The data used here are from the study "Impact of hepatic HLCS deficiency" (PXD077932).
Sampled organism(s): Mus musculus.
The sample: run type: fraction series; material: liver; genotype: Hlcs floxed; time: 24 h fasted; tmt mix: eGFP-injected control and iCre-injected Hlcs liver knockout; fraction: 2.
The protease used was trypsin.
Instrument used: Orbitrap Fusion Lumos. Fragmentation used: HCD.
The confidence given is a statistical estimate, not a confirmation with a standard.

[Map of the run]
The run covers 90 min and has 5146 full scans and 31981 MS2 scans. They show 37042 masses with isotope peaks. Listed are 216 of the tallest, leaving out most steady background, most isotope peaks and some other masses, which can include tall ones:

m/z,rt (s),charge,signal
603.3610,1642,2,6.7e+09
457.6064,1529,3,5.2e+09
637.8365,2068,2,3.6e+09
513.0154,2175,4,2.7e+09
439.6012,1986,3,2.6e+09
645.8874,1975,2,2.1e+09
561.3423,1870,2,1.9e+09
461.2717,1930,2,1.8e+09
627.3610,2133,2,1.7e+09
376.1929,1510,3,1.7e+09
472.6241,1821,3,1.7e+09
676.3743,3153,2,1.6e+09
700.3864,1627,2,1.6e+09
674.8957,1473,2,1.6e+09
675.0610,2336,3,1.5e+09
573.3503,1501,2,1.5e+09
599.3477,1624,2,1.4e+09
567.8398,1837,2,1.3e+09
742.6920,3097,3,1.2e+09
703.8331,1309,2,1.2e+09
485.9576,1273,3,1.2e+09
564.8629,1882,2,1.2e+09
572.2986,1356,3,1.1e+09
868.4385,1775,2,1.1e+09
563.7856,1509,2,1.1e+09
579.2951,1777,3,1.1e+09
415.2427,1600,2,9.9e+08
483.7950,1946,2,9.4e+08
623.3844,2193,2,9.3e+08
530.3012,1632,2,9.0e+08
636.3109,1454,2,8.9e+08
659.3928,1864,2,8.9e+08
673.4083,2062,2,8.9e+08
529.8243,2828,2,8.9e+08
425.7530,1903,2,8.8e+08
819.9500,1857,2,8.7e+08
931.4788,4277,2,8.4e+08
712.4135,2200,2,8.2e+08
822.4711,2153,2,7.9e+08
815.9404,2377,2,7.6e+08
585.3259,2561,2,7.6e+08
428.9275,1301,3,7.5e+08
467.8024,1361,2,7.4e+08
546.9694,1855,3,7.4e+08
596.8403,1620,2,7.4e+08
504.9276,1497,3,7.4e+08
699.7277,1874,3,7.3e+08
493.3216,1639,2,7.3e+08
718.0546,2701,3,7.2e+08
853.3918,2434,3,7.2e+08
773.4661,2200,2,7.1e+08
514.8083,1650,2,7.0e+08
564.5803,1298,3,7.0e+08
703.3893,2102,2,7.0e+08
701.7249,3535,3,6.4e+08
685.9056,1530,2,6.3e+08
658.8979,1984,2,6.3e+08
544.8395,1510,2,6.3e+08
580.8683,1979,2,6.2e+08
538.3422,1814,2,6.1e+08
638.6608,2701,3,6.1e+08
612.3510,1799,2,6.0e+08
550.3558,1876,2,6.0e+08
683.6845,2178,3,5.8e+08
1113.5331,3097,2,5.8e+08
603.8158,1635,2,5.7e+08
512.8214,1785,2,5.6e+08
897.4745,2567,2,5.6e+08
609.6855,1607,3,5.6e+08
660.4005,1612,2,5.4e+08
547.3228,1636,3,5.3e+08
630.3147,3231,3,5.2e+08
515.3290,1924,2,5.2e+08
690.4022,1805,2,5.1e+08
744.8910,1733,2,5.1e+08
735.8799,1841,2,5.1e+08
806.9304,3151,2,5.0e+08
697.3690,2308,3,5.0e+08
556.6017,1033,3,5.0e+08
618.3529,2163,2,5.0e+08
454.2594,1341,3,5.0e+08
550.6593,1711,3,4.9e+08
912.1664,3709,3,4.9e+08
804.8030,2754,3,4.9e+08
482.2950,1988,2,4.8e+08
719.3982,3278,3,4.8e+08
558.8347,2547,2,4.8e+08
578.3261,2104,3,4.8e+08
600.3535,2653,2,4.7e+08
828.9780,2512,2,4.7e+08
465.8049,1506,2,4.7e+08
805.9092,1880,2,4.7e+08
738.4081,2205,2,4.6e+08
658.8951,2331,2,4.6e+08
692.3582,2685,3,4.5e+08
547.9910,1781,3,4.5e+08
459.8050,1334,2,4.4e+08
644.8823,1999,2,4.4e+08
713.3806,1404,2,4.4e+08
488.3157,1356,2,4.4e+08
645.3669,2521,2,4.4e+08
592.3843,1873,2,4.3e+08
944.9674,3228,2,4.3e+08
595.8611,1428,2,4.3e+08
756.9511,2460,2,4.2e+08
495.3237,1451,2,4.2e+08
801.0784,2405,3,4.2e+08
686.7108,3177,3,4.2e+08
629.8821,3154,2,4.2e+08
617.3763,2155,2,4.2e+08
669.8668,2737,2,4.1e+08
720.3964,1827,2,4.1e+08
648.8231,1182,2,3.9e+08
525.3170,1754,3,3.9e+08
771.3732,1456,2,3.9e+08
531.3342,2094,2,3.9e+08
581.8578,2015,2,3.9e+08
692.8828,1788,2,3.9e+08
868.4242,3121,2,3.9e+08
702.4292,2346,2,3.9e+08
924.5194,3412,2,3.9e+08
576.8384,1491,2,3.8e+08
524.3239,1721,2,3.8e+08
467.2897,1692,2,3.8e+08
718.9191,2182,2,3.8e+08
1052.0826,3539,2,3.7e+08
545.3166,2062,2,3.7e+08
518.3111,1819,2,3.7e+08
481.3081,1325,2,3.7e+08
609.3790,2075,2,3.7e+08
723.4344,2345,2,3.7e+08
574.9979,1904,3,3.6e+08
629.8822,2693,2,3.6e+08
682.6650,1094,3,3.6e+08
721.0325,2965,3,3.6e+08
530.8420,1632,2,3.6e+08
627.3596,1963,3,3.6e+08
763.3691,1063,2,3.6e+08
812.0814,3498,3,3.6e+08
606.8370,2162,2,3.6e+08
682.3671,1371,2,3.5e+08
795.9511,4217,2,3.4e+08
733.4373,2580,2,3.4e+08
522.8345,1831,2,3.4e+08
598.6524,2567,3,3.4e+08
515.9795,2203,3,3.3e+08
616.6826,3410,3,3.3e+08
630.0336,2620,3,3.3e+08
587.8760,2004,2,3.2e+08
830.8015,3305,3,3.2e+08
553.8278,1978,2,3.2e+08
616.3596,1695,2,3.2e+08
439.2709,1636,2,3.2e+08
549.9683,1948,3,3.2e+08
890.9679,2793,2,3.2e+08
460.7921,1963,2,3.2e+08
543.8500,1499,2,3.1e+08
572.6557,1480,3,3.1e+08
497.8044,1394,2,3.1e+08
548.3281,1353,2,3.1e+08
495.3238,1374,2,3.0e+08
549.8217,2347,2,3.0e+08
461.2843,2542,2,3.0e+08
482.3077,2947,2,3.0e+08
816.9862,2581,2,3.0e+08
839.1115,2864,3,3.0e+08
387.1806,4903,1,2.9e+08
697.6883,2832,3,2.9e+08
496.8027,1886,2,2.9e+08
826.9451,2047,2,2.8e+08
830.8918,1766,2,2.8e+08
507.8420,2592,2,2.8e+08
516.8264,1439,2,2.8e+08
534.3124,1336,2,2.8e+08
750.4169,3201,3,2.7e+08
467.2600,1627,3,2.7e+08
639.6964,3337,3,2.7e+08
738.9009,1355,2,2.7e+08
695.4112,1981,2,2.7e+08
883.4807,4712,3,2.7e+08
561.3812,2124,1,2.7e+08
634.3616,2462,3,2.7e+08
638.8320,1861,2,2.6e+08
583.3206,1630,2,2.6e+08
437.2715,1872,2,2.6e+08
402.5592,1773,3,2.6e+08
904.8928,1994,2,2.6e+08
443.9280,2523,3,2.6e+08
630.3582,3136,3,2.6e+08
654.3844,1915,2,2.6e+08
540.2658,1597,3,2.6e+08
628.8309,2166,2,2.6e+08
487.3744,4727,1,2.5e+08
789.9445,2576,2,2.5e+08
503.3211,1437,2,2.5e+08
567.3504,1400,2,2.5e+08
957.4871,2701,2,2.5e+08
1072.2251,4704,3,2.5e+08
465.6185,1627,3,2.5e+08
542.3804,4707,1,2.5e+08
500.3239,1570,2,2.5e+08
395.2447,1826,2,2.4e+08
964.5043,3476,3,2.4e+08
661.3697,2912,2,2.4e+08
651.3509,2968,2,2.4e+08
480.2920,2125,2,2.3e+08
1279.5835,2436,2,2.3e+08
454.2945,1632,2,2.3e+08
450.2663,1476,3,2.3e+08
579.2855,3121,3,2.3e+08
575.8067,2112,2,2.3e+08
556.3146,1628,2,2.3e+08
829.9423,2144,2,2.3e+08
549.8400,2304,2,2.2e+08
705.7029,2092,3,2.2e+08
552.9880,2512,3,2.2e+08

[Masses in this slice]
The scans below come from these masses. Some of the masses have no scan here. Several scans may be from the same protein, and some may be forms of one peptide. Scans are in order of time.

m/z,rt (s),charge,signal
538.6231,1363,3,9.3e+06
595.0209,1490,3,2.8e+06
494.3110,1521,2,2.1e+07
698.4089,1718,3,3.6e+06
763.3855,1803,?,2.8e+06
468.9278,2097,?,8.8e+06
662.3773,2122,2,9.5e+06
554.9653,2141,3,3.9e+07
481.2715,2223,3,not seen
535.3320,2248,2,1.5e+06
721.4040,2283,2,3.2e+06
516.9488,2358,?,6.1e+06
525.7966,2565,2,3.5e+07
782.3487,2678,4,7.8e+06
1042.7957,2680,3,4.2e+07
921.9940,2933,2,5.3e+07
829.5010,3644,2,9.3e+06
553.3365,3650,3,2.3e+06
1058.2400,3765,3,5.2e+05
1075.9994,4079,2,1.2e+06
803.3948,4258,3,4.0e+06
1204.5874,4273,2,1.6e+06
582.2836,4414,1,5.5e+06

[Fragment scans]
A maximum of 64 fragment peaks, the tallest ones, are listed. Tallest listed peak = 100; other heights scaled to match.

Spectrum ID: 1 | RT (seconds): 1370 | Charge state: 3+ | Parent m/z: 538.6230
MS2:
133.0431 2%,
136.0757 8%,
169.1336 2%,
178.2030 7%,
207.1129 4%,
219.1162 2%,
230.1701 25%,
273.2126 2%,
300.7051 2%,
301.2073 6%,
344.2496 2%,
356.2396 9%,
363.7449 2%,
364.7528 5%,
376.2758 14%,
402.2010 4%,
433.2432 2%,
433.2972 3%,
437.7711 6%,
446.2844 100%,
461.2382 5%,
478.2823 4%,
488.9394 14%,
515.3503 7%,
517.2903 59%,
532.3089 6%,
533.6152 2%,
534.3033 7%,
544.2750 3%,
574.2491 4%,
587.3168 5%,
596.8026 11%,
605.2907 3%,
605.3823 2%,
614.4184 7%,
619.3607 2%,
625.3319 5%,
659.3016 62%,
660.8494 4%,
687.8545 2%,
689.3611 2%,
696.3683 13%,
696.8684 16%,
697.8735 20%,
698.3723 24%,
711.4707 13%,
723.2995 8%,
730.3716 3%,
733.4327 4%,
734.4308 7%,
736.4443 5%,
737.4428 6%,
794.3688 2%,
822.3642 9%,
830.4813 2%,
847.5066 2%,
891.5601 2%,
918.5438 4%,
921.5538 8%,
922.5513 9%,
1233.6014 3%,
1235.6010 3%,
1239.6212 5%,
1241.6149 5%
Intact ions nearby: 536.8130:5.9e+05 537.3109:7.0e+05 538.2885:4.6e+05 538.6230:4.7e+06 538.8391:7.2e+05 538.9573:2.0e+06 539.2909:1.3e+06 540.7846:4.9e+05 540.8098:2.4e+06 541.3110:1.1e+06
Ions assigned: 376.2758 (y1); 364.7528 (y4^2); 891.5601 (y5); 446.2844 (y5^2); 301.2073 (b1); 461.2382 (b2); 723.2995 (b4); 515.3503 (y2-NH3); 614.4184 (y3-NH3); 711.4707 (y4-NH3); 356.2396 (y4-NH3^2); 437.7711 (y5-NH3^2); 544.2750 (b3-CH4SO); 659.3016 (b4-CH4SO); 822.3642 (b5-CH4SO); 273.2126 (a1); 433.2432 (a2); 517.2903 (precursor-CH4SO^3); 133.0431 (C(cam) immonium); 136.0757 (Y immonium); 230.1701 (whole tag)
Candidate peptides:
1. [TMT6plex]-AC[Carbamidomethyl]M[Oxidation]DYPVRK[TMT6plex] (prob. 0.99)

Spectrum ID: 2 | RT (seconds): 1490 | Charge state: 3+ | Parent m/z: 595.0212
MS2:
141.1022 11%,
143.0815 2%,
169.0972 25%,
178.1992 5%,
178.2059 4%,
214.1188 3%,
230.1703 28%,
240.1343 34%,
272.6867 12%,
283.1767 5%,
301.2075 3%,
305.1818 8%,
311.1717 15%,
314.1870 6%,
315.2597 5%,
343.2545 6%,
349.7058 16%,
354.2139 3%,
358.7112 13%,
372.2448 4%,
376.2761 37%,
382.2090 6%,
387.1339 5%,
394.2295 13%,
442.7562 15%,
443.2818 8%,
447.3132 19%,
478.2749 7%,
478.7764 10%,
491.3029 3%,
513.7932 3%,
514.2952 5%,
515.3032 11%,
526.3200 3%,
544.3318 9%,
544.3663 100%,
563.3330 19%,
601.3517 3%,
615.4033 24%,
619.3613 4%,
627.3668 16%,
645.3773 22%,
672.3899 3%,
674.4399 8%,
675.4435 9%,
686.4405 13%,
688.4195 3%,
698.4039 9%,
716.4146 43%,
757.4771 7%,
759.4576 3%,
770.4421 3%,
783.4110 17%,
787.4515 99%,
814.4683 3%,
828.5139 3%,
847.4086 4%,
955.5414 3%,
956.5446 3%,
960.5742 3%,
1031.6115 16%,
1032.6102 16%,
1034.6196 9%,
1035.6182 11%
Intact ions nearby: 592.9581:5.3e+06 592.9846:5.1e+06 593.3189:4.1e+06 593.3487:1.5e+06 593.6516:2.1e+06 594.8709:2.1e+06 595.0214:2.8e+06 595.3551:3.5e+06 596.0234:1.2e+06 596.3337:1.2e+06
Ions assigned: 376.2761 (y1); 447.3132 (y2); 544.3663 (y3); 272.6867 (y3^2); 615.4033 (y4); 686.4405 (y5); 757.4771 (y6); 828.5139 (y7); 301.2075 (b1); 372.2448 (b2); 443.2818 (b3); 544.3318 (b4); 645.3773 (b5); 716.4146 (b6); 787.4515 (b7); 955.5414 (b9); 526.3200 (b4-H2O); 627.3668 (b5-H2O); 698.4039 (b6-H2O); 688.4195 (a6); 759.4576 (a7); 141.1022 (int AP-CO); 143.0815 (int AA); 169.0972 (int AP); 214.1188 (int AAA); 240.1343 (int AAP); 311.1717 (int AAPA); 382.2090 (int PAAAA); 230.1703 (whole tag); 956.5446 (b9 13C)
Candidate peptides:
1. [TMT6plex]-AAATTAAPAAAAAPAK[TMT6plex] (prob. 0.99)

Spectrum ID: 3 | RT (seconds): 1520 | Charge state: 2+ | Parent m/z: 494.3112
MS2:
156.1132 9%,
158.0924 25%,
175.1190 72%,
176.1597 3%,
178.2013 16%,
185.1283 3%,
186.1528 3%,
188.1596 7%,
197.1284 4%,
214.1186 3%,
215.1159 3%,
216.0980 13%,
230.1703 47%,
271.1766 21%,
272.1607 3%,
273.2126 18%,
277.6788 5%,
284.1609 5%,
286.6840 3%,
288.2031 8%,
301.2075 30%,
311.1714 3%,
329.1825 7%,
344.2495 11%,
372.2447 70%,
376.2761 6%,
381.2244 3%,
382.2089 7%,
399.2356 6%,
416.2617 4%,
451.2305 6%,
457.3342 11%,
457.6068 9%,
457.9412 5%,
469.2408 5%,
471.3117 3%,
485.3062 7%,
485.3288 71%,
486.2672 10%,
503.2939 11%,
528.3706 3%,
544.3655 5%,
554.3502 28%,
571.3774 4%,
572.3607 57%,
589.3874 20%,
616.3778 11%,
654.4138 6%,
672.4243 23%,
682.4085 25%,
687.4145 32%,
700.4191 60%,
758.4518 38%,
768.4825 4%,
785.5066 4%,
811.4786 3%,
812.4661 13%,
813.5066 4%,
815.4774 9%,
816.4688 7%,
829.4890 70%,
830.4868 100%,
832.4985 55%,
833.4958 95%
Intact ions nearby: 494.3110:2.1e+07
Ions assigned: 175.1190 (y1); 288.2031 (y2); 416.2617 (y3); 503.2939 (y4); 616.3778 (y5); 687.4145 (y6); 301.2075 (b1); 372.2447 (b2); 485.3288 (b3); 572.3607 (b4); 700.4191 (b5); 813.5066 (b6); 158.0924 (y1-NH3); 271.1766 (y2-NH3); 399.2356 (y3-NH3); 486.2672 (y4-NH3); 554.3502 (b4-H2O); 682.4085 (b5-H2O); 273.2126 (a1); 344.2495 (a2); 457.3342 (a3); 544.3655 (a4); 672.4243 (a5); 785.5066 (a6); 485.3062 (precursor-H2O^2); 185.1283 (int AI); 216.0980 (int SQ); 272.1607 (int AIS); 311.1714 (int ISQ-H2O); 329.1825 (int ISQ); 230.1703 (whole tag)
Candidate peptides:
1. [TMT6plex]-AAISQLR (prob. 0.99)

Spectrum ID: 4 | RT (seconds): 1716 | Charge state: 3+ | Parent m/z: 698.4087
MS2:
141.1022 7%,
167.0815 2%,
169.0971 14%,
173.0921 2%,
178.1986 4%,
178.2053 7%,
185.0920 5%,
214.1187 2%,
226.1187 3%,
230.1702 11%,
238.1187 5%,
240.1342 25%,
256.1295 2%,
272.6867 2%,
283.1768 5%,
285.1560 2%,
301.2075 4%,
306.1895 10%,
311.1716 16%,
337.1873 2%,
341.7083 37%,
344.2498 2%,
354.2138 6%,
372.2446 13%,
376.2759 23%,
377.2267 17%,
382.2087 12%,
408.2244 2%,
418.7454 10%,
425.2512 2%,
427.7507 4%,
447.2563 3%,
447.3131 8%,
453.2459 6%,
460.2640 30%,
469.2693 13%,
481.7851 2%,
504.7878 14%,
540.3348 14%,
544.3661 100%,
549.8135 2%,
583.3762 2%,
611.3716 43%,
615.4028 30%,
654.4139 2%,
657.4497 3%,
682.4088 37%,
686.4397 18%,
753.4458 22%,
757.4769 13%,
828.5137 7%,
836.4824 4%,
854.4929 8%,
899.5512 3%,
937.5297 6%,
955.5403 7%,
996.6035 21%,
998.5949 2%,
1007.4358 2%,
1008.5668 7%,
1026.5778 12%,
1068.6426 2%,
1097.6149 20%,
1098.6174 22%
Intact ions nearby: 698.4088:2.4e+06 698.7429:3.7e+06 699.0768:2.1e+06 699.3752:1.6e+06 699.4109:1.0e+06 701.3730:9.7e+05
Against scan 2, the neutral mass is about 310.16 Da heavier. The peaks in common include that scan's y1, y2, y3, y3^2, y4, y5, y6 and y7. Moved by the same mass: that scan's b3 to 753.4458 (b7 here), b4 to 854.4929 (b8 here), b5 to 955.5403 (b9 here), b6 to 1026.5778 (b10 here), b7 to 1097.6149 (b11 here).
Ions assigned: 376.2759 (y1); 447.3131 (y2); 544.3661 (y3); 272.6867 (y3^2); 615.4028 (y4); 686.4397 (y5); 757.4769 (y6); 828.5137 (y7); 899.5512 (y8); 996.6035 (y9); 301.2075 (b1); 372.2446 (b2); 540.3348 (b4); 611.3716 (b5); 682.4088 (b6); 753.4458 (b7); 854.4929 (b8); 955.5403 (b9); 1026.5778 (b10); 1097.6149 (b11); 836.4824 (b8-H2O); 937.5297 (b9-H2O); 1008.5668 (b10-H2O); 344.2498 (a2); 583.3762 (a5); 654.4139 (a6); 141.1022 (int AP-CO); 169.0971 (int AP); 173.0921 (int AT); 214.1187 (int AAA); 240.1342 (int APA); 285.1560 (int AAAA); 311.1716 (int APAA); 382.2087 (int PAAAA); 453.2459 (int PAAAAA); 230.1702 (whole tag); 1098.6174 (b11 13C)
Candidate peptides:
1. [TMT6plex]-AAPAAAATTAAPAAAAAPAK[TMT6plex] (prob. 0.99)

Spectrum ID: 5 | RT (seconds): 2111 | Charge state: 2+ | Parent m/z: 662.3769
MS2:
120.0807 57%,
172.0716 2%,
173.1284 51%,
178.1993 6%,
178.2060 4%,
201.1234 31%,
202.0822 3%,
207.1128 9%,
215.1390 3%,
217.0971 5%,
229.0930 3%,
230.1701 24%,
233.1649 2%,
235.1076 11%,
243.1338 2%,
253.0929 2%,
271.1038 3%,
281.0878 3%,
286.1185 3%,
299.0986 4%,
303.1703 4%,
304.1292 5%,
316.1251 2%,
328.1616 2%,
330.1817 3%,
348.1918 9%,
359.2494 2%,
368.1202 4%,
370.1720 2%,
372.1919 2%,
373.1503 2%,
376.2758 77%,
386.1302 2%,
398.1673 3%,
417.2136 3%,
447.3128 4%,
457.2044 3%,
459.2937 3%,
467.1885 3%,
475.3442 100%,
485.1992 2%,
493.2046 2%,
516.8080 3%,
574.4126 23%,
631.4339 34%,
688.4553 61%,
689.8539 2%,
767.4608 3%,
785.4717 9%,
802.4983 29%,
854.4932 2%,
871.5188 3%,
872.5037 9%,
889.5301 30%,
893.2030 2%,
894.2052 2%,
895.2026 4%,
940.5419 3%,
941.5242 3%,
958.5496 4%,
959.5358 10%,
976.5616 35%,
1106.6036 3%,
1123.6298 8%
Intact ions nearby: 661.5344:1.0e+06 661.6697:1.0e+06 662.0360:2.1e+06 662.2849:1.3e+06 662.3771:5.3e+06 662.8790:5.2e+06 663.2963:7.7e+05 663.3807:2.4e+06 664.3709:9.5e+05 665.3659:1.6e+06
Ions assigned: 376.2758 (y1); 475.3442 (y2); 574.4126 (y3); 631.4339 (y4); 688.4553 (y5); 802.4983 (y6); 889.5301 (y7); 976.5616 (y8); 1123.6298 (y9); 201.1234 (b2); 348.1918 (b3); 359.2494 (y1-NH3); 785.4717 (y6-NH3); 871.5188 (y7-H2O); 872.5037 (y7-NH3); 958.5496 (y8-H2O); 959.5358 (y8-NH3); 1106.6036 (y9-NH3); 330.1817 (b3-H2O); 417.2136 (b4-H2O); 173.1284 (a2); 172.0716 (int NG); 202.0822 (int SN); 207.1128 (int FS-CO); 217.0971 (int FS-H2O); 229.0930 (int NGG); 235.1076 (int FS); 316.1251 (int SNGG); 328.1616 (int NGGV); 120.0807 (F immonium); 230.1701 (whole tag)
Candidate peptides:
1. SLFSSNGGVVK[TMT6plex] (prob. 0.99)

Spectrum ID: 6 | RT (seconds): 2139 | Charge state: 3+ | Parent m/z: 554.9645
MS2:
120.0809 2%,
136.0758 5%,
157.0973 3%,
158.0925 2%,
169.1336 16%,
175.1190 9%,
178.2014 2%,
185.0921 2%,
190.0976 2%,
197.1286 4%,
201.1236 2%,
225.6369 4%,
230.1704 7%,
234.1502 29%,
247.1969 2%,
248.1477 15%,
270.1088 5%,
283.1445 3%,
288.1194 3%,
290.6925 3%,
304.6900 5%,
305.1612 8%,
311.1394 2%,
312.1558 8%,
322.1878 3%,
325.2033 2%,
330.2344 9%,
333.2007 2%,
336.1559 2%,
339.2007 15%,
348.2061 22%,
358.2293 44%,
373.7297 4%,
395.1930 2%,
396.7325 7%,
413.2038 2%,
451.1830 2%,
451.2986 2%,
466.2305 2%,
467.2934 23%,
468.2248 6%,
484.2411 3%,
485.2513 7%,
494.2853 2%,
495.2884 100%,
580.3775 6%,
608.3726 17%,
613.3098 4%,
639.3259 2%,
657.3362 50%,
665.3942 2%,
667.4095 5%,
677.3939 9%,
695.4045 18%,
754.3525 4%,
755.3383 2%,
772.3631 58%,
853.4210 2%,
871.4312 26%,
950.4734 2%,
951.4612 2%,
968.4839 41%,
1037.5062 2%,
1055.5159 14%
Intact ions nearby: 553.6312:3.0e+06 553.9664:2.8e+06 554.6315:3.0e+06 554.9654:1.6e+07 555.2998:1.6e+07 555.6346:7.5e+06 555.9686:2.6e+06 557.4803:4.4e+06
Ions assigned: 175.1190 (y1); 322.1878 (y2); 485.2513 (y3); 657.3362 (y5); 772.3631 (y6); 871.4312 (y7); 968.4839 (y8); 1055.5159 (y9); 358.2293 (b1); 495.2884 (b2); 248.1477 (b2^2); 608.3726 (b3); 304.6900 (b3^2); 695.4045 (b4); 348.2061 (b4^2); 396.7325 (b5^2); 158.0925 (y1-NH3); 305.1612 (y2-NH3); 468.2248 (y3-NH3); 639.3259 (y5-H2O); 754.3525 (y6-H2O); 755.3383 (y6-NH3); 853.4210 (y7-H2O); 950.4734 (y8-H2O); 951.4612 (y8-NH3); 1037.5062 (y9-H2O); 677.3939 (b4-H2O); 339.2007 (b4-H2O^2); 330.2344 (a1); 467.2934 (a2); 580.3775 (a3); 667.4095 (a4); 157.0973 (int SP-CO); 169.1336 (int PV-CO); 185.0921 (int SP); 197.1286 (int PV); 201.1236 (int LS); 270.1088 (int DTA-H2O); 283.1445 (int YF-CO); 288.1194 (int DTA); 311.1394 (int YF); 312.1558 (int PVD); 336.1559 (int TAY); 413.2038 (int PVDT); 451.1830 (int DTAY); 484.2411 (int PVDTA); 120.0809 (F immonium); 136.0758 (Y immonium); 230.1704 (whole tag)
Candidate peptides:
1. [TMT6plex]-QHLSPVDTAYFR (prob. 0.99)

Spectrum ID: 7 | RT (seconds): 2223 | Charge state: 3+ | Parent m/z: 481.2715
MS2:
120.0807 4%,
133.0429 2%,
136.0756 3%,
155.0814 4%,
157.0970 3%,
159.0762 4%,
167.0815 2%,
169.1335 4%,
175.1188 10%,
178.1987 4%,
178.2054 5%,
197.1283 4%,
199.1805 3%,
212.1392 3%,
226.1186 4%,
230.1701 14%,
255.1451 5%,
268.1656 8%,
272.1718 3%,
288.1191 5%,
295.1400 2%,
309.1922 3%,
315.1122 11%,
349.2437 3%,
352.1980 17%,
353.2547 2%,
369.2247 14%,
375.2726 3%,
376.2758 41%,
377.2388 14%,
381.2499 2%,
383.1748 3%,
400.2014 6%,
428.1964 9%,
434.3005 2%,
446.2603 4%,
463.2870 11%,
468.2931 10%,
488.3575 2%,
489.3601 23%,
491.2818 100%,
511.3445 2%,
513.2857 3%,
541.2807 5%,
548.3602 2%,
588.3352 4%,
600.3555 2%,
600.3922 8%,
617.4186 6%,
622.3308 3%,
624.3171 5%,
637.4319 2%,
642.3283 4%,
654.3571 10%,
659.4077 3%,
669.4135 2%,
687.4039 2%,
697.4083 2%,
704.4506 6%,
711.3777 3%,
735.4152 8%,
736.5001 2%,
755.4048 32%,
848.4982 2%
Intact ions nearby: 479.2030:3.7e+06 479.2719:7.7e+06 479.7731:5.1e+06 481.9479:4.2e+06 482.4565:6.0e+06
Ions assigned: 175.1188 (y1); 272.1718 (y2); 369.2247 (y3); 468.2931 (y4); 654.3571 (y6); 755.4048 (y7); 377.2388 (b1); 491.2818 (b2); 588.3352 (b3); 687.4039 (b4); 255.1451 (y2-NH3); 352.1980 (y3-NH3); 349.2437 (a1); 463.2870 (a2); 659.4077 (a4); 159.0762 (int TG); 169.1335 (int PV-CO); 197.1283 (int PV); 288.1191 (int TGE); 120.0807 (F immonium); 230.1701 (whole tag)
Candidate peptides:
1. [TMT6plex]-FNPVTGEVPPR (prob. 0.99)

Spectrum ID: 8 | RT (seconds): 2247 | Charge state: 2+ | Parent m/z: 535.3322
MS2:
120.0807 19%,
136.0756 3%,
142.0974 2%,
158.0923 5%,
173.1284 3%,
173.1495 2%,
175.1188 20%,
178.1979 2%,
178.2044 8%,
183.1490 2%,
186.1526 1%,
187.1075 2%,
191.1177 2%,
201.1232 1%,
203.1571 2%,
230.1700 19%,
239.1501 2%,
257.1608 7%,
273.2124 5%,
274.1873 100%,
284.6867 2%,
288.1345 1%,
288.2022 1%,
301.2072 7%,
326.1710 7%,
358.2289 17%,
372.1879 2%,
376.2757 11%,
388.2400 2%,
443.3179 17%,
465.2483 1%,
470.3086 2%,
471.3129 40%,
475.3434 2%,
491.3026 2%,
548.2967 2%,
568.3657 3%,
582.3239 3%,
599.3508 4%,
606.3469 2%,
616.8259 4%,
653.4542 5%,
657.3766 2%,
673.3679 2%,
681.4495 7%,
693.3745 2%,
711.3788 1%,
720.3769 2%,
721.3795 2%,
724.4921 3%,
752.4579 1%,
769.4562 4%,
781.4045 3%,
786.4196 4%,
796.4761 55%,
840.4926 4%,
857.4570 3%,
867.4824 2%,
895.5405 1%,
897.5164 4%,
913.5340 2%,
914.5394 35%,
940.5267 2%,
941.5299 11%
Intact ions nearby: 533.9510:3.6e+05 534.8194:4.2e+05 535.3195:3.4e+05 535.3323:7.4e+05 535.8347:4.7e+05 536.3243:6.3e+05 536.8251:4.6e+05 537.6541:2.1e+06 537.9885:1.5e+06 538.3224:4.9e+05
Ions assigned: 175.1188 (y1); 274.1873 (y2); 599.3508 (y5); 769.4562 (y7); 301.2072 (b1); 358.2289 (b2); 471.3129 (b3); 568.3657 (b4); 681.4495 (b5); 796.4761 (b6); 895.5405 (b7); 158.0923 (y1-NH3); 257.1608 (y2-NH3); 372.1879 (y3-NH3); 582.3239 (y5-NH3); 273.2124 (a1); 443.3179 (a3); 653.4542 (a5); 326.1710 (int PID); 230.1700 (whole tag)
Candidate peptides:
1. [TMT6plex]-AGLPIDVR (prob. 0.99)

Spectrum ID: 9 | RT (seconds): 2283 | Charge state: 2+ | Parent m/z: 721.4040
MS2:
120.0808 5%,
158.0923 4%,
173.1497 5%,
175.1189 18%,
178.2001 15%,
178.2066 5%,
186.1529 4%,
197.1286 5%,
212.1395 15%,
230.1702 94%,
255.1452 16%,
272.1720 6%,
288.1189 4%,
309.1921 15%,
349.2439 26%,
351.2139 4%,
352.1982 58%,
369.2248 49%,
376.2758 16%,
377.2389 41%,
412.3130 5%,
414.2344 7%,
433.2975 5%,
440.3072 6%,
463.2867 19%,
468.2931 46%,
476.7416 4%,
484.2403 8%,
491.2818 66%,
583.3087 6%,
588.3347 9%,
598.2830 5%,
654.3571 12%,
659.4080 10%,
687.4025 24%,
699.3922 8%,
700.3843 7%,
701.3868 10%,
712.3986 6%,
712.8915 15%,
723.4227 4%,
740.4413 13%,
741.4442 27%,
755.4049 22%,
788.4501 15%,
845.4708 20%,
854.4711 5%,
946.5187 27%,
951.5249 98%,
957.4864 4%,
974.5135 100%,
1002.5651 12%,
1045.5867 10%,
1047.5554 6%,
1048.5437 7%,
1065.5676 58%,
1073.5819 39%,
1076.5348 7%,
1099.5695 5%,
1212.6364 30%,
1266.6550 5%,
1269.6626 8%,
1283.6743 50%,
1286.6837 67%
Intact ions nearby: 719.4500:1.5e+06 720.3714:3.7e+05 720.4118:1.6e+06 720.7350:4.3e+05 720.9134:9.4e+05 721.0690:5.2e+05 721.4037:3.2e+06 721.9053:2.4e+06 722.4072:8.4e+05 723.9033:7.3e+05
Same neutral mass as scan 7, in a different charge state. Recurring here: scan 7's b3, b4, y1, y2, y3, y4, y6 and y7.
Ions assigned: 175.1189 (y1); 272.1720 (y2); 369.2248 (y3); 468.2931 (y4); 654.3571 (y6); 755.4049 (y7); 854.4711 (y8); 951.5249 (y9); 1065.5676 (y10); 377.2389 (b1); 491.2818 (b2); 588.3347 (b3); 687.4025 (b4); 788.4501 (b5); 845.4708 (b6); 974.5135 (b7); 1073.5819 (b8); 158.0923 (y1-NH3); 255.1452 (y2-NH3); 351.2139 (y3-H2O); 352.1982 (y3-NH3); 1047.5554 (y10-H2O); 1048.5437 (y10-NH3); 957.4864 (b7-NH3); 349.2439 (a1); 463.2867 (a2); 659.4080 (a4); 946.5187 (a7); 1045.5867 (a8); 712.3986 (precursor-H2O^2); 712.8915 (precursor-NH3^2); 197.1286 (int PV); 288.1189 (int TGE); 484.2403 (int PVTGE); 583.3087 (int PVTGEV); 120.0808 (F immonium); 230.1702 (whole tag)
Candidate peptides:
1. [TMT6plex]-FNPVTGEVPPR (prob. 0.99)

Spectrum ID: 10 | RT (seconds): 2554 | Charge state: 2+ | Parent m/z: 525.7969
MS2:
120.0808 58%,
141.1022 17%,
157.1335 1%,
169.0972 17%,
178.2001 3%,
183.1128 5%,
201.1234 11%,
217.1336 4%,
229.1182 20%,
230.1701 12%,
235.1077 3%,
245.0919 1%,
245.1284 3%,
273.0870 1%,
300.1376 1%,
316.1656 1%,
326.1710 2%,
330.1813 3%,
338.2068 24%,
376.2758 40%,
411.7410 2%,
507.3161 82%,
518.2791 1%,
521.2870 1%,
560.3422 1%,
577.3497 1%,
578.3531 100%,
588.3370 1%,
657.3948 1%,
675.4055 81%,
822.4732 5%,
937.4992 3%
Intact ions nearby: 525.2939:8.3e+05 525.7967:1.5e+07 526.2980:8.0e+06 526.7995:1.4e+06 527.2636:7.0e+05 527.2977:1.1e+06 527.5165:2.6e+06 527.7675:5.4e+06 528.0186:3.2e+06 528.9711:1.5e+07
Ions assigned: 376.2758 (y1); 507.3161 (y2); 578.3531 (y3); 675.4055 (y4); 338.2068 (y4^2); 822.4732 (y5); 411.7410 (y5^2); 937.4992 (y6); 229.1182 (b2); 560.3422 (y3-H2O); 657.3948 (y4-H2O); 201.1234 (a2); 141.1022 (int PA-CO); 169.0972 (int PA); 217.1336 (int FP-CO); 245.1284 (int FP); 300.1376 (int PAM); 316.1656 (int FPA); 120.0808 (F immonium); 230.1701 (whole tag)
Candidate peptides:
1. LDFPAMK[TMT6plex] (prob. 0.99)

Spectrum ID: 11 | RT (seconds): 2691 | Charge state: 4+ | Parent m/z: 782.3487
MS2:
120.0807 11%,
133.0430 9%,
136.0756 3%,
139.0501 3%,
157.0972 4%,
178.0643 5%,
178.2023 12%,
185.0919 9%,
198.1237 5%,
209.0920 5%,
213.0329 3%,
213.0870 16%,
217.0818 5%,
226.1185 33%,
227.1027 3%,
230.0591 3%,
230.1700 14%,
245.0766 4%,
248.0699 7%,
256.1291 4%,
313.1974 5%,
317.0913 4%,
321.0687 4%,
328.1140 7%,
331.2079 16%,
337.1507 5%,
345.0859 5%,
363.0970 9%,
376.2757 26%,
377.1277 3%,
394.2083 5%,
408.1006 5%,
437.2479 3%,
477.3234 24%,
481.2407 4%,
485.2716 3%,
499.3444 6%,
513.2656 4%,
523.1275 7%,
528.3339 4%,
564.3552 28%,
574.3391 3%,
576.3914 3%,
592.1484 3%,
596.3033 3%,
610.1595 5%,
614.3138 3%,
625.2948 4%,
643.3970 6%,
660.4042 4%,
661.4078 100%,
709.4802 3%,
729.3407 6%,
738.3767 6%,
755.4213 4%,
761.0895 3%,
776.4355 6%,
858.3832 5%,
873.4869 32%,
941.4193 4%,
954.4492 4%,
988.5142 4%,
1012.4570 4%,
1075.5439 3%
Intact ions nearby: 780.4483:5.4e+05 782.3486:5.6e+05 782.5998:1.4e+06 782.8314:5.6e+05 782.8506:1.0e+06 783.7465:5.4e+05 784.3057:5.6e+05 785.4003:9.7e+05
Ions assigned: 376.2757 (y1); 477.3234 (y2); 564.3552 (y3); 661.4078 (y4); 331.2079 (y4^2); 776.4355 (y5); 873.4869 (y6); 437.2479 (y6^2); 988.5142 (y7); 1075.5439 (y8); 643.3970 (y4-H2O); 157.0972 (int PS-CO); 185.0919 (int PS); 198.1237 (int PQ-CO); 209.0920 (int EP-H2O); 213.0870 (int DP); 217.0818 (int TD); 226.1185 (int PQ); 227.1027 (int EP); 230.0591 (int SC[Carbamidomethyl]-H2O); 245.0766 (int DE); 248.0699 (int SC[Carbamidomethyl]); 256.1291 (int PAS); 321.0687 (int C[Carbamidomethyl]C[Carbamidomethyl]); 328.1140 (int DPD); 345.0859 (int C[Carbamidomethyl]SD-H2O); 363.0970 (int C[Carbamidomethyl]SD); 394.2083 (int PQPA); 408.1006 (int SC[Carbamidomethyl]C[Carbamidomethyl]); 481.2407 (int PQPAS); 513.2656 (int PASSGL); 523.1275 (int C[Carbamidomethyl]C[Carbamidomethyl]SD); 120.0807 (F immonium); 133.0430 (C(cam) immonium); 230.1700 (whole tag)
Candidate peptides:
1. [Acetyl]-AEPQPASSGLTDETAFSC[Carbamidomethyl]C[Carbamidomethyl]SDPDPSTK[TMT6plex] (prob. 0.90)

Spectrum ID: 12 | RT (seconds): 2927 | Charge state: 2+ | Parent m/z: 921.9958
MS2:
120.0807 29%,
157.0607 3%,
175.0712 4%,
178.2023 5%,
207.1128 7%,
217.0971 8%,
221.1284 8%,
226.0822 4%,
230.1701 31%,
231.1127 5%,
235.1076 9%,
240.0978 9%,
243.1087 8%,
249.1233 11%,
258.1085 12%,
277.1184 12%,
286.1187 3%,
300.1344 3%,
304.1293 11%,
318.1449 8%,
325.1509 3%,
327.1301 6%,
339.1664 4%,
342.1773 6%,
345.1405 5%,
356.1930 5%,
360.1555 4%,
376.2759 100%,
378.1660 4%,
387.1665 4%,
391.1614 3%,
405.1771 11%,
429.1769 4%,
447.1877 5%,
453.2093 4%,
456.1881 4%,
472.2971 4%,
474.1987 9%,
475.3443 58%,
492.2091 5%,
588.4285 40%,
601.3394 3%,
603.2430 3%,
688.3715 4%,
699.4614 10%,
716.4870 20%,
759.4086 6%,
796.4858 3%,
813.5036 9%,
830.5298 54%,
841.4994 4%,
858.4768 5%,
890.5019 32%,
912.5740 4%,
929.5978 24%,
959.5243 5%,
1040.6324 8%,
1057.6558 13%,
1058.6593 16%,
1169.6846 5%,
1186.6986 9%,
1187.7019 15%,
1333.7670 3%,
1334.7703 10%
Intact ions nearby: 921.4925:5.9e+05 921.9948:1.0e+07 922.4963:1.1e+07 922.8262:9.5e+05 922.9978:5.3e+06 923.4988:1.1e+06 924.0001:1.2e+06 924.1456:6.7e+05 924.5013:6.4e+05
Ions assigned: 376.2759 (y1); 472.2971 (b2); 601.3394 (b3); 688.3715 (b4); 759.4086 (b5); 858.4768 (b6); 959.5243 (b7); 120.0807 (F immonium); 230.1701 (whole tag)
Candidate peptides:
1. [TMT6plex]-LEESAVTVM[Oxidation]FDK[TMT6plex] (prob. 0.98)

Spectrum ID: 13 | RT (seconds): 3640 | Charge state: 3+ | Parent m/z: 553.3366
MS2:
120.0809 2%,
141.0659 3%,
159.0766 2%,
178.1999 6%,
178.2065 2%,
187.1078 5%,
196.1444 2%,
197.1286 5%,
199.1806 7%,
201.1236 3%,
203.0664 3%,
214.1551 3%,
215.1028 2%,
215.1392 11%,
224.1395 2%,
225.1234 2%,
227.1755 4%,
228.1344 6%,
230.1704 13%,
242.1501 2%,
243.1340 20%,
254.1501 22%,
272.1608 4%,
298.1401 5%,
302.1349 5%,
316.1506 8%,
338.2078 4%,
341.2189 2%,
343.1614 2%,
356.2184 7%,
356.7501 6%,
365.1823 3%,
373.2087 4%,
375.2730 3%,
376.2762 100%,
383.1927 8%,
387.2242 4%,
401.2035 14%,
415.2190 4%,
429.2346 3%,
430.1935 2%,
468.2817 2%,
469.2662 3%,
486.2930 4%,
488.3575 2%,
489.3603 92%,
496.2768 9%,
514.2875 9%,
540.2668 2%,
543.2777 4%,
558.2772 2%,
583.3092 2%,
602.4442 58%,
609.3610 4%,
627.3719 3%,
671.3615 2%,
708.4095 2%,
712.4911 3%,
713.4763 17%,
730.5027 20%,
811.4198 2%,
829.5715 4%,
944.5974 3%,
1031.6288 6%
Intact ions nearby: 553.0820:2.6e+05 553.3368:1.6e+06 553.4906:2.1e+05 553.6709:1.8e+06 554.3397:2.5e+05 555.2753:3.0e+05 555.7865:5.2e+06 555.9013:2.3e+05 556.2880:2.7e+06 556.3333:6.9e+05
Ions assigned: 376.2762 (y1); 489.3603 (y2); 602.4442 (y3); 730.5027 (y4); 829.5715 (y5); 944.5974 (y6); 1031.6288 (y7); 159.0766 (b2); 272.1608 (b3); 401.2035 (b4); 514.2875 (b5); 627.3719 (b6); 712.4911 (y4-H2O); 713.4763 (y4-NH3); 141.0659 (b2-H2O); 254.1501 (b3-H2O); 383.1927 (b4-H2O); 496.2768 (b5-H2O); 609.3610 (b6-H2O); 811.4198 (b8-H2O); 373.2087 (a4); 486.2930 (a5); 187.1078 (int DV-CO); 197.1286 (int TI-H2O); 199.1806 (int IL-CO); 201.1236 (int LS); 203.0664 (int SD); 214.1551 (int QL-CO); 215.1028 (int DV); 215.1392 (int TI); 225.1234 (int IE-H2O); 227.1755 (int IL); 228.1344 (int VQ); 242.1501 (int QL); 243.1340 (int IE); 298.1401 (int LSD-H2O); 302.1349 (int SDV); 316.1506 (int LSD); 338.2078 (int IEI-H2O); 341.2189 (int VQL); 343.1614 (int DVQ); 356.2184 (int IEI); 415.2190 (int LSDV); 429.2346 (int ILSD); 430.1935 (int SDVQ); 230.1704 (whole tag)
Candidate peptides:
1. GTIEILSDVQLIK[TMT6plex] (prob. 0.99)

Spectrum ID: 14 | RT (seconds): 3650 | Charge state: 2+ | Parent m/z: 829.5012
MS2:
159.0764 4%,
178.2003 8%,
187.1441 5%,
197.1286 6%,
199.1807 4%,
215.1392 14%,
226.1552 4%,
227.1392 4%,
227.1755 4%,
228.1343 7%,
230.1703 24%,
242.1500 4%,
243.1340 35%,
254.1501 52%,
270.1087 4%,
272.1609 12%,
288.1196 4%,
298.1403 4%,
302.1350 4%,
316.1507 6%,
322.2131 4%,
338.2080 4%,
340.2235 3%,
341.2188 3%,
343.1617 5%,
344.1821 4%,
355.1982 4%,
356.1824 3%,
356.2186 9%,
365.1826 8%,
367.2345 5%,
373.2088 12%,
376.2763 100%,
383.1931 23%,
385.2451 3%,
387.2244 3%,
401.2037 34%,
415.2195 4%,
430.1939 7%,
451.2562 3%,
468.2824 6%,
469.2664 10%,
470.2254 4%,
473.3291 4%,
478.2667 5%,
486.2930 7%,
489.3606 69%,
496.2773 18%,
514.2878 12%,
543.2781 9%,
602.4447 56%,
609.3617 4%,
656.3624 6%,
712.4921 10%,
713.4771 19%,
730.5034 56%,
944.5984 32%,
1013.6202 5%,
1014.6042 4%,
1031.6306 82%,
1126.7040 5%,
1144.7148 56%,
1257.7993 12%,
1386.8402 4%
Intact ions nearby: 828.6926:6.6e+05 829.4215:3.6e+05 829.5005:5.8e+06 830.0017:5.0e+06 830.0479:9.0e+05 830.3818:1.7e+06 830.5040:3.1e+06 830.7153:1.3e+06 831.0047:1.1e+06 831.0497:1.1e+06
The same neutral mass as scan 13, in a different charge state and at about the same time. Recurring here: scan 13's b4, b5, y1, y2, y3, y4, y6 and y7.
Ions assigned: 376.2763 (y1); 489.3606 (y2); 602.4447 (y3); 730.5034 (y4); 944.5984 (y6); 1031.6306 (y7); 1144.7148 (y8); 1257.7993 (y9); 1386.8402 (y10); 159.0764 (b2); 272.1609 (b3); 401.2037 (b4); 514.2878 (b5); 712.4921 (y4-H2O); 713.4771 (y4-NH3); 1013.6202 (y7-H2O); 1014.6042 (y7-NH3); 1126.7040 (y8-H2O); 254.1501 (b3-H2O); 383.1931 (b4-H2O); 496.2773 (b5-H2O); 609.3617 (b6-H2O); 373.2088 (a4); 486.2930 (a5); 187.1441 (int TI-CO); 197.1286 (int TI-H2O); 199.1807 (int IL-CO); 215.1392 (int TI); 227.1755 (int IL); 228.1343 (int VQ); 242.1500 (int QL); 243.1340 (int IE); 298.1403 (int LSD-H2O); 302.1350 (int SDV); 316.1507 (int LSD); 338.2080 (int IEI-H2O); 341.2188 (int VQL); 343.1617 (int DVQ); 344.1821 (int TIE); 356.2186 (int IEI); 415.2195 (int LSDV); 430.1939 (int SDVQ); 230.1703 (whole tag)
Candidate peptides:
1. GTIEILSDVQLIK[TMT6plex] (prob. 0.99)

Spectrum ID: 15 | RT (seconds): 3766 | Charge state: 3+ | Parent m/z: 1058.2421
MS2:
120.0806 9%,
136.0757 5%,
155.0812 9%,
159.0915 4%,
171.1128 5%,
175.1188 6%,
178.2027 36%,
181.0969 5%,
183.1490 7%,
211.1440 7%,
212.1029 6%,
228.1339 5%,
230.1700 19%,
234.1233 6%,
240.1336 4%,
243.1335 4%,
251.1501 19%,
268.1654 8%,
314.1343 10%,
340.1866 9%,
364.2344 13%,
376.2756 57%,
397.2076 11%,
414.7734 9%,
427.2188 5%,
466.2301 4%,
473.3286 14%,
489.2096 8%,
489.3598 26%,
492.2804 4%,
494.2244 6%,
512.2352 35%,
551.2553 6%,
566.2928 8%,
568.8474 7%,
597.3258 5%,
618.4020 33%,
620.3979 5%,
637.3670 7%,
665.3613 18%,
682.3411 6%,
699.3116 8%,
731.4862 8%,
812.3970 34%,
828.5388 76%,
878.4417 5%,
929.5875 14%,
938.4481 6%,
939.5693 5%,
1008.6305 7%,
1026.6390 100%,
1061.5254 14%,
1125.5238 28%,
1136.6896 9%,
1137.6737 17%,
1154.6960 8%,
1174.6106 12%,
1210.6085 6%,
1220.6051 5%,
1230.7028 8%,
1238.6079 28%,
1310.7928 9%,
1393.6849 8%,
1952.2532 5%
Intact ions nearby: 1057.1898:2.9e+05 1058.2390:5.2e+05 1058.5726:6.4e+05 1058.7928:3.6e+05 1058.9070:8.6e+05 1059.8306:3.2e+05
Ions assigned: 376.2756 (y1); 489.3598 (y2); 618.4020 (y3); 731.4862 (y4); 828.5388 (y5); 414.7734 (y5^2); 929.5875 (y6); 1026.6390 (y7); 1154.6960 (y8); 1310.7928 (y10); 251.1501 (b2); 364.2344 (b3); 566.2928 (b5); 665.3613 (b6); 812.3970 (b7); 1125.5238 (b10); 1238.6079 (b11); 1008.6305 (y7-H2O); 1136.6896 (y8-H2O); 1137.6737 (y8-NH3); 568.8474 (y8-H2O^2); 1061.5254 (b10-CH4SO); 1174.6106 (b11-CH4SO); 1220.6051 (b11-H2O); 637.3670 (a6); 1210.6085 (a11); 155.0812 (int PG); 171.1128 (int GL); 183.1490 (int LP-CO); 211.1440 (int LP); 228.1339 (int VQ); 243.1335 (int LE); 268.1654 (int LPG); 314.1343 (int PTD); 340.1866 (int PLE); 397.2076 (int PGLE); 427.2188 (int PTDL); 512.2352 (int PGLED); 230.1700 (whole tag)
Candidate peptides:
1. IHISDVM[Oxidation]PTDLPGLEDLGVQPTPLELK[TMT6plex] (prob. 0.99)

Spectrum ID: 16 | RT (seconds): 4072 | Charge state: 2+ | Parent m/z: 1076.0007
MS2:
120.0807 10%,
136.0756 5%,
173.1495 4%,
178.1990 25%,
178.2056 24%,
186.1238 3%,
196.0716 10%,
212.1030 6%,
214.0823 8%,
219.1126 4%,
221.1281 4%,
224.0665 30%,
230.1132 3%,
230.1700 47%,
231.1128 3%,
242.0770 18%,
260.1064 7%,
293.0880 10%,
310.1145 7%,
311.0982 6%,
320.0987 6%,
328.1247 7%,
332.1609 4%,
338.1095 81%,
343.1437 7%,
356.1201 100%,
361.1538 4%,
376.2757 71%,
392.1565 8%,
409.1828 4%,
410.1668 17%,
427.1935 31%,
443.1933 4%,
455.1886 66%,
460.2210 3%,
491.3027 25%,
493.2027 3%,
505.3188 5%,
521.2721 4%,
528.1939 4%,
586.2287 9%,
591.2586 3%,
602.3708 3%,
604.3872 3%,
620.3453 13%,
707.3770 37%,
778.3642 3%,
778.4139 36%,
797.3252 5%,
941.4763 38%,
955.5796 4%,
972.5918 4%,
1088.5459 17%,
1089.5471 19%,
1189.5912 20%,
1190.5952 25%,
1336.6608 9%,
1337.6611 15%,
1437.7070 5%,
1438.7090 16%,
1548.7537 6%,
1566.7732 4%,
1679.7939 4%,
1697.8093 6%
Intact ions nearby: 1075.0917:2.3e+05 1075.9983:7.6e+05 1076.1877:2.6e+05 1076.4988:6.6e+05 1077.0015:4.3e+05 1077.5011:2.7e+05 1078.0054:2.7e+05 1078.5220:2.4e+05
Ions assigned: -
Candidate peptides: none found

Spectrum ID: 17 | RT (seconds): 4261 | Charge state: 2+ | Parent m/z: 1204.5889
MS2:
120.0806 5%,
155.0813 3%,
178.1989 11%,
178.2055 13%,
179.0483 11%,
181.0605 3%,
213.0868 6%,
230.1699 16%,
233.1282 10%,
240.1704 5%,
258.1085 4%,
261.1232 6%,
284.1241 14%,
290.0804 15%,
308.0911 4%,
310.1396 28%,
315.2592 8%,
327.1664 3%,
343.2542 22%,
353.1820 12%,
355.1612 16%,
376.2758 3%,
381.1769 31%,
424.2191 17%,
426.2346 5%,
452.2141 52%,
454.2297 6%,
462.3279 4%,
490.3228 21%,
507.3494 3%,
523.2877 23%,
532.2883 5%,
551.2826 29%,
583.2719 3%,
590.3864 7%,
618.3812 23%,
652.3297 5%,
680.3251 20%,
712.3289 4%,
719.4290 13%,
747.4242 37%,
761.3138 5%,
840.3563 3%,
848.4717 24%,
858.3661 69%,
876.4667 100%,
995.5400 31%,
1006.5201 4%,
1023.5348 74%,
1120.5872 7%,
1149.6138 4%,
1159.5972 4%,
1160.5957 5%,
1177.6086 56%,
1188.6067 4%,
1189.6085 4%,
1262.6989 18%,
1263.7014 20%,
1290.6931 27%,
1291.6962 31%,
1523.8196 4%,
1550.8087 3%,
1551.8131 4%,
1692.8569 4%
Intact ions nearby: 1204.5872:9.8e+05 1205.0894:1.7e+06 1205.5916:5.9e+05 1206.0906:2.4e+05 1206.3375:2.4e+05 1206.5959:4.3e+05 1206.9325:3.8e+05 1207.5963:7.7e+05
Ions assigned: 179.0483 (y1); 308.0911 (y2); 761.3138 (y7); 858.3661 (y8); 343.2542 (b1); 490.3228 (b2); 618.3812 (b3); 747.4242 (b4); 876.4667 (b5); 1023.5348 (b6); 1120.5872 (b7); 1177.6086 (b8); 1290.6931 (b9); 1550.8087 (b11); 290.0804 (y2-H2O); 840.3563 (y8-H2O); 1159.5972 (b8-H2O); 315.2592 (a1); 462.3279 (a2); 590.3864 (a3); 719.4290 (a4); 848.4717 (a5); 995.5400 (a6); 1149.6138 (a8); 1262.6989 (a9); 155.0813 (int PG); 213.0868 (int PD); 233.1282 (int PY-CO); 258.1085 (int QE); 261.1232 (int PY); 284.1241 (int PDA); 310.1396 (int PPD); 355.1612 (int PDAA); 381.1769 (int PPDA); 452.2141 (int PPDAA); 454.2297 (int PDAAV); 551.2826 (int PPDAAV); 583.2719 (int PDAAVE); 120.0806 (F immonium); 230.1699 (whole tag); 1160.5957 (b8-H2O 13C); 1263.7014 (a9 13C); 1291.6962 (b9 13C); 1551.8131 (b11 13C)
Candidate peptides:
1. [TMT6plex]-LFQEEFPGIPYPPDAAVEC[Carbamidomethyl] (prob. 0.99)

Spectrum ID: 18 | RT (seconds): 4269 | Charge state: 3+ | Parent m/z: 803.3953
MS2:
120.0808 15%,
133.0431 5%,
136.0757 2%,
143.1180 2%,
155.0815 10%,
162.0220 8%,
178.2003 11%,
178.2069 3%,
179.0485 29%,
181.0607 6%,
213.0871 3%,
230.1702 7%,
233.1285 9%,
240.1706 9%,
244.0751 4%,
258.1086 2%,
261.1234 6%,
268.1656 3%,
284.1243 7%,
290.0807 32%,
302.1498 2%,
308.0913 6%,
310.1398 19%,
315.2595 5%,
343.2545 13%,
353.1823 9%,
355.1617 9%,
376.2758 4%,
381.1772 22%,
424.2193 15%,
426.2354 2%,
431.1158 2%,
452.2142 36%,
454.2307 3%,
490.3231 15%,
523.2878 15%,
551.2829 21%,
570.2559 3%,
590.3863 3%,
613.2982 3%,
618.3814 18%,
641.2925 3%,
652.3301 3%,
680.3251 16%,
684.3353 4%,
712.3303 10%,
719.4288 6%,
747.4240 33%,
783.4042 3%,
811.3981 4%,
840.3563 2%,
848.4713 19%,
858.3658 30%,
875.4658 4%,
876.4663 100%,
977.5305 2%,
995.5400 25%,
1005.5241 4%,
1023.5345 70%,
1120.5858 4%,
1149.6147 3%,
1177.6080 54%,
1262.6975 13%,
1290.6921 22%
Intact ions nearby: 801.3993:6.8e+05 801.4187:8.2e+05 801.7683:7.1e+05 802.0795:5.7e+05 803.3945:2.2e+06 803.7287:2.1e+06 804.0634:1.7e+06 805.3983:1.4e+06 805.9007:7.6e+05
Same neutral mass as scan 17, in a different charge state and at about the same time. The peaks in common include scan 17's b5, b6, b7, b8, b9, y1, y2 and y8.
Ions assigned: 179.0485 (y1); 308.0913 (y2); 858.3658 (y8); 343.2545 (b1); 490.3231 (b2); 618.3814 (b3); 747.4240 (b4); 876.4663 (b5); 1023.5345 (b6); 1120.5858 (b7); 1177.6080 (b8); 1290.6921 (b9); 290.0807 (y2-H2O); 840.3563 (y8-H2O); 1005.5241 (b6-H2O); 315.2595 (a1); 590.3863 (a3); 719.4288 (a4); 848.4713 (a5); 995.5400 (a6); 1149.6147 (a8); 1262.6975 (a9); 155.0815 (int PG); 213.0871 (int PD); 233.1285 (int PY-CO); 258.1086 (int QE); 261.1234 (int PY); 268.1656 (int PGI); 284.1243 (int PDA); 302.1498 (int FPG); 310.1398 (int PPD); 355.1617 (int PDAA); 381.1772 (int PPDA); 452.2142 (int PPDAA); 454.2307 (int PDAAV); 551.2829 (int PPDAAV); 570.2559 (int PYPPD); 641.2925 (int PYPPDA); 120.0808 (F immonium); 133.0431 (C(cam) immonium); 136.0757 (Y immonium); 230.1702 (whole tag)
Candidate peptides:
1. [TMT6plex]-LFQEEFPGIPYPPDAAVEC[Carbamidomethyl] (prob. 0.99)

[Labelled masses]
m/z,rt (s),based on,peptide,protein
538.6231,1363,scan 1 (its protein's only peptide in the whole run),[TMT6plex]-AC[Carbamidomethyl]M[Oxidation]DYPVRK[TMT6plex],Pttg1ip (rests on one peptide)
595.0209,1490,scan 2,[TMT6plex]-AAATTAAPAAAAAPAK[TMT6plex],Rplp0
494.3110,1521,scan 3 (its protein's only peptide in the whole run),[TMT6plex]-AAISQLR,Oxsr1 (rests on one peptide)
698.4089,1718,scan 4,[TMT6plex]-AAPAAAATTAAPAAAAAPAK[TMT6plex],Rplp0
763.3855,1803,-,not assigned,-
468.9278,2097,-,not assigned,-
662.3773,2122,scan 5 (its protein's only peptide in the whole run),SLFSSNGGVVK[TMT6plex],Ptbp1 (rests on one peptide)
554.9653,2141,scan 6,[TMT6plex]-QHLSPVDTAYFR,Agxt2
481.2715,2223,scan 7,[TMT6plex]-FNPVTGEVPPR,Hpx
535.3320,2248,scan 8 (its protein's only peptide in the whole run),[TMT6plex]-AGLPIDVR,Cpa1 (rests on one peptide)
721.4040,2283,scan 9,[TMT6plex]-FNPVTGEVPPR,Hpx
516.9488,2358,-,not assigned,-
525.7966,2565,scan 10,LDFPAMK[TMT6plex],Glo1
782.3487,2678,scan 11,[Acetyl]-AEPQPASSGLTDETAFSC[Carbamidomethyl]C[Carbamidomethyl]SDPDPSTK[TMT6plex],Glo1
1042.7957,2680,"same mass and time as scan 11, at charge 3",[Acetyl]-AEPQPASSGLTDETAFSC[Carbamidomethyl]C[Carbamidomethyl]SDPDPSTK[TMT6plex],Glo1
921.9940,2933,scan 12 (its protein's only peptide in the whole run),[TMT6plex]-LEESAVTVM[Oxidation]FDK[TMT6plex],Mat2b (rests on one peptide)
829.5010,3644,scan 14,GTIEILSDVQLIK[TMT6plex],Rplp0
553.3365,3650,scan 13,GTIEILSDVQLIK[TMT6plex],Rplp0
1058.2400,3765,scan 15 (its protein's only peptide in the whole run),IHISDVM[Oxidation]PTDLPGLEDLGVQPTPLELK[TMT6plex],Ndufa9 (rests on one peptide)
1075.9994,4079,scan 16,not assigned,-
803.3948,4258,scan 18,[TMT6plex]-LFQEEFPGIPYPPDAAVEC[Carbamidomethyl],Hpx
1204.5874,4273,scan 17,[TMT6plex]-LFQEEFPGIPYPPDAAVEC[Carbamidomethyl],Hpx
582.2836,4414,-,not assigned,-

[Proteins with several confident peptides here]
- Scans 2, 4, 13 and 14: 3 peptides of Large ribosomal subunit protein uL10 (Rplp0, P14869). These scans cover residues 150-162 and 278-297 of its 317 residues.
- Scans 7, 9, 17 and 18: 2 peptides of Hemopexin (Hpx, Q91X72). These scans cover residues 130-148 and 208-218 of its 460 residues.
- Scans 10 and 11: 2 peptides of Lactoylglutathione lyase (Glo1, Q9CPU0). These scans cover residues 2-28 and 61-67 of its 184 residues.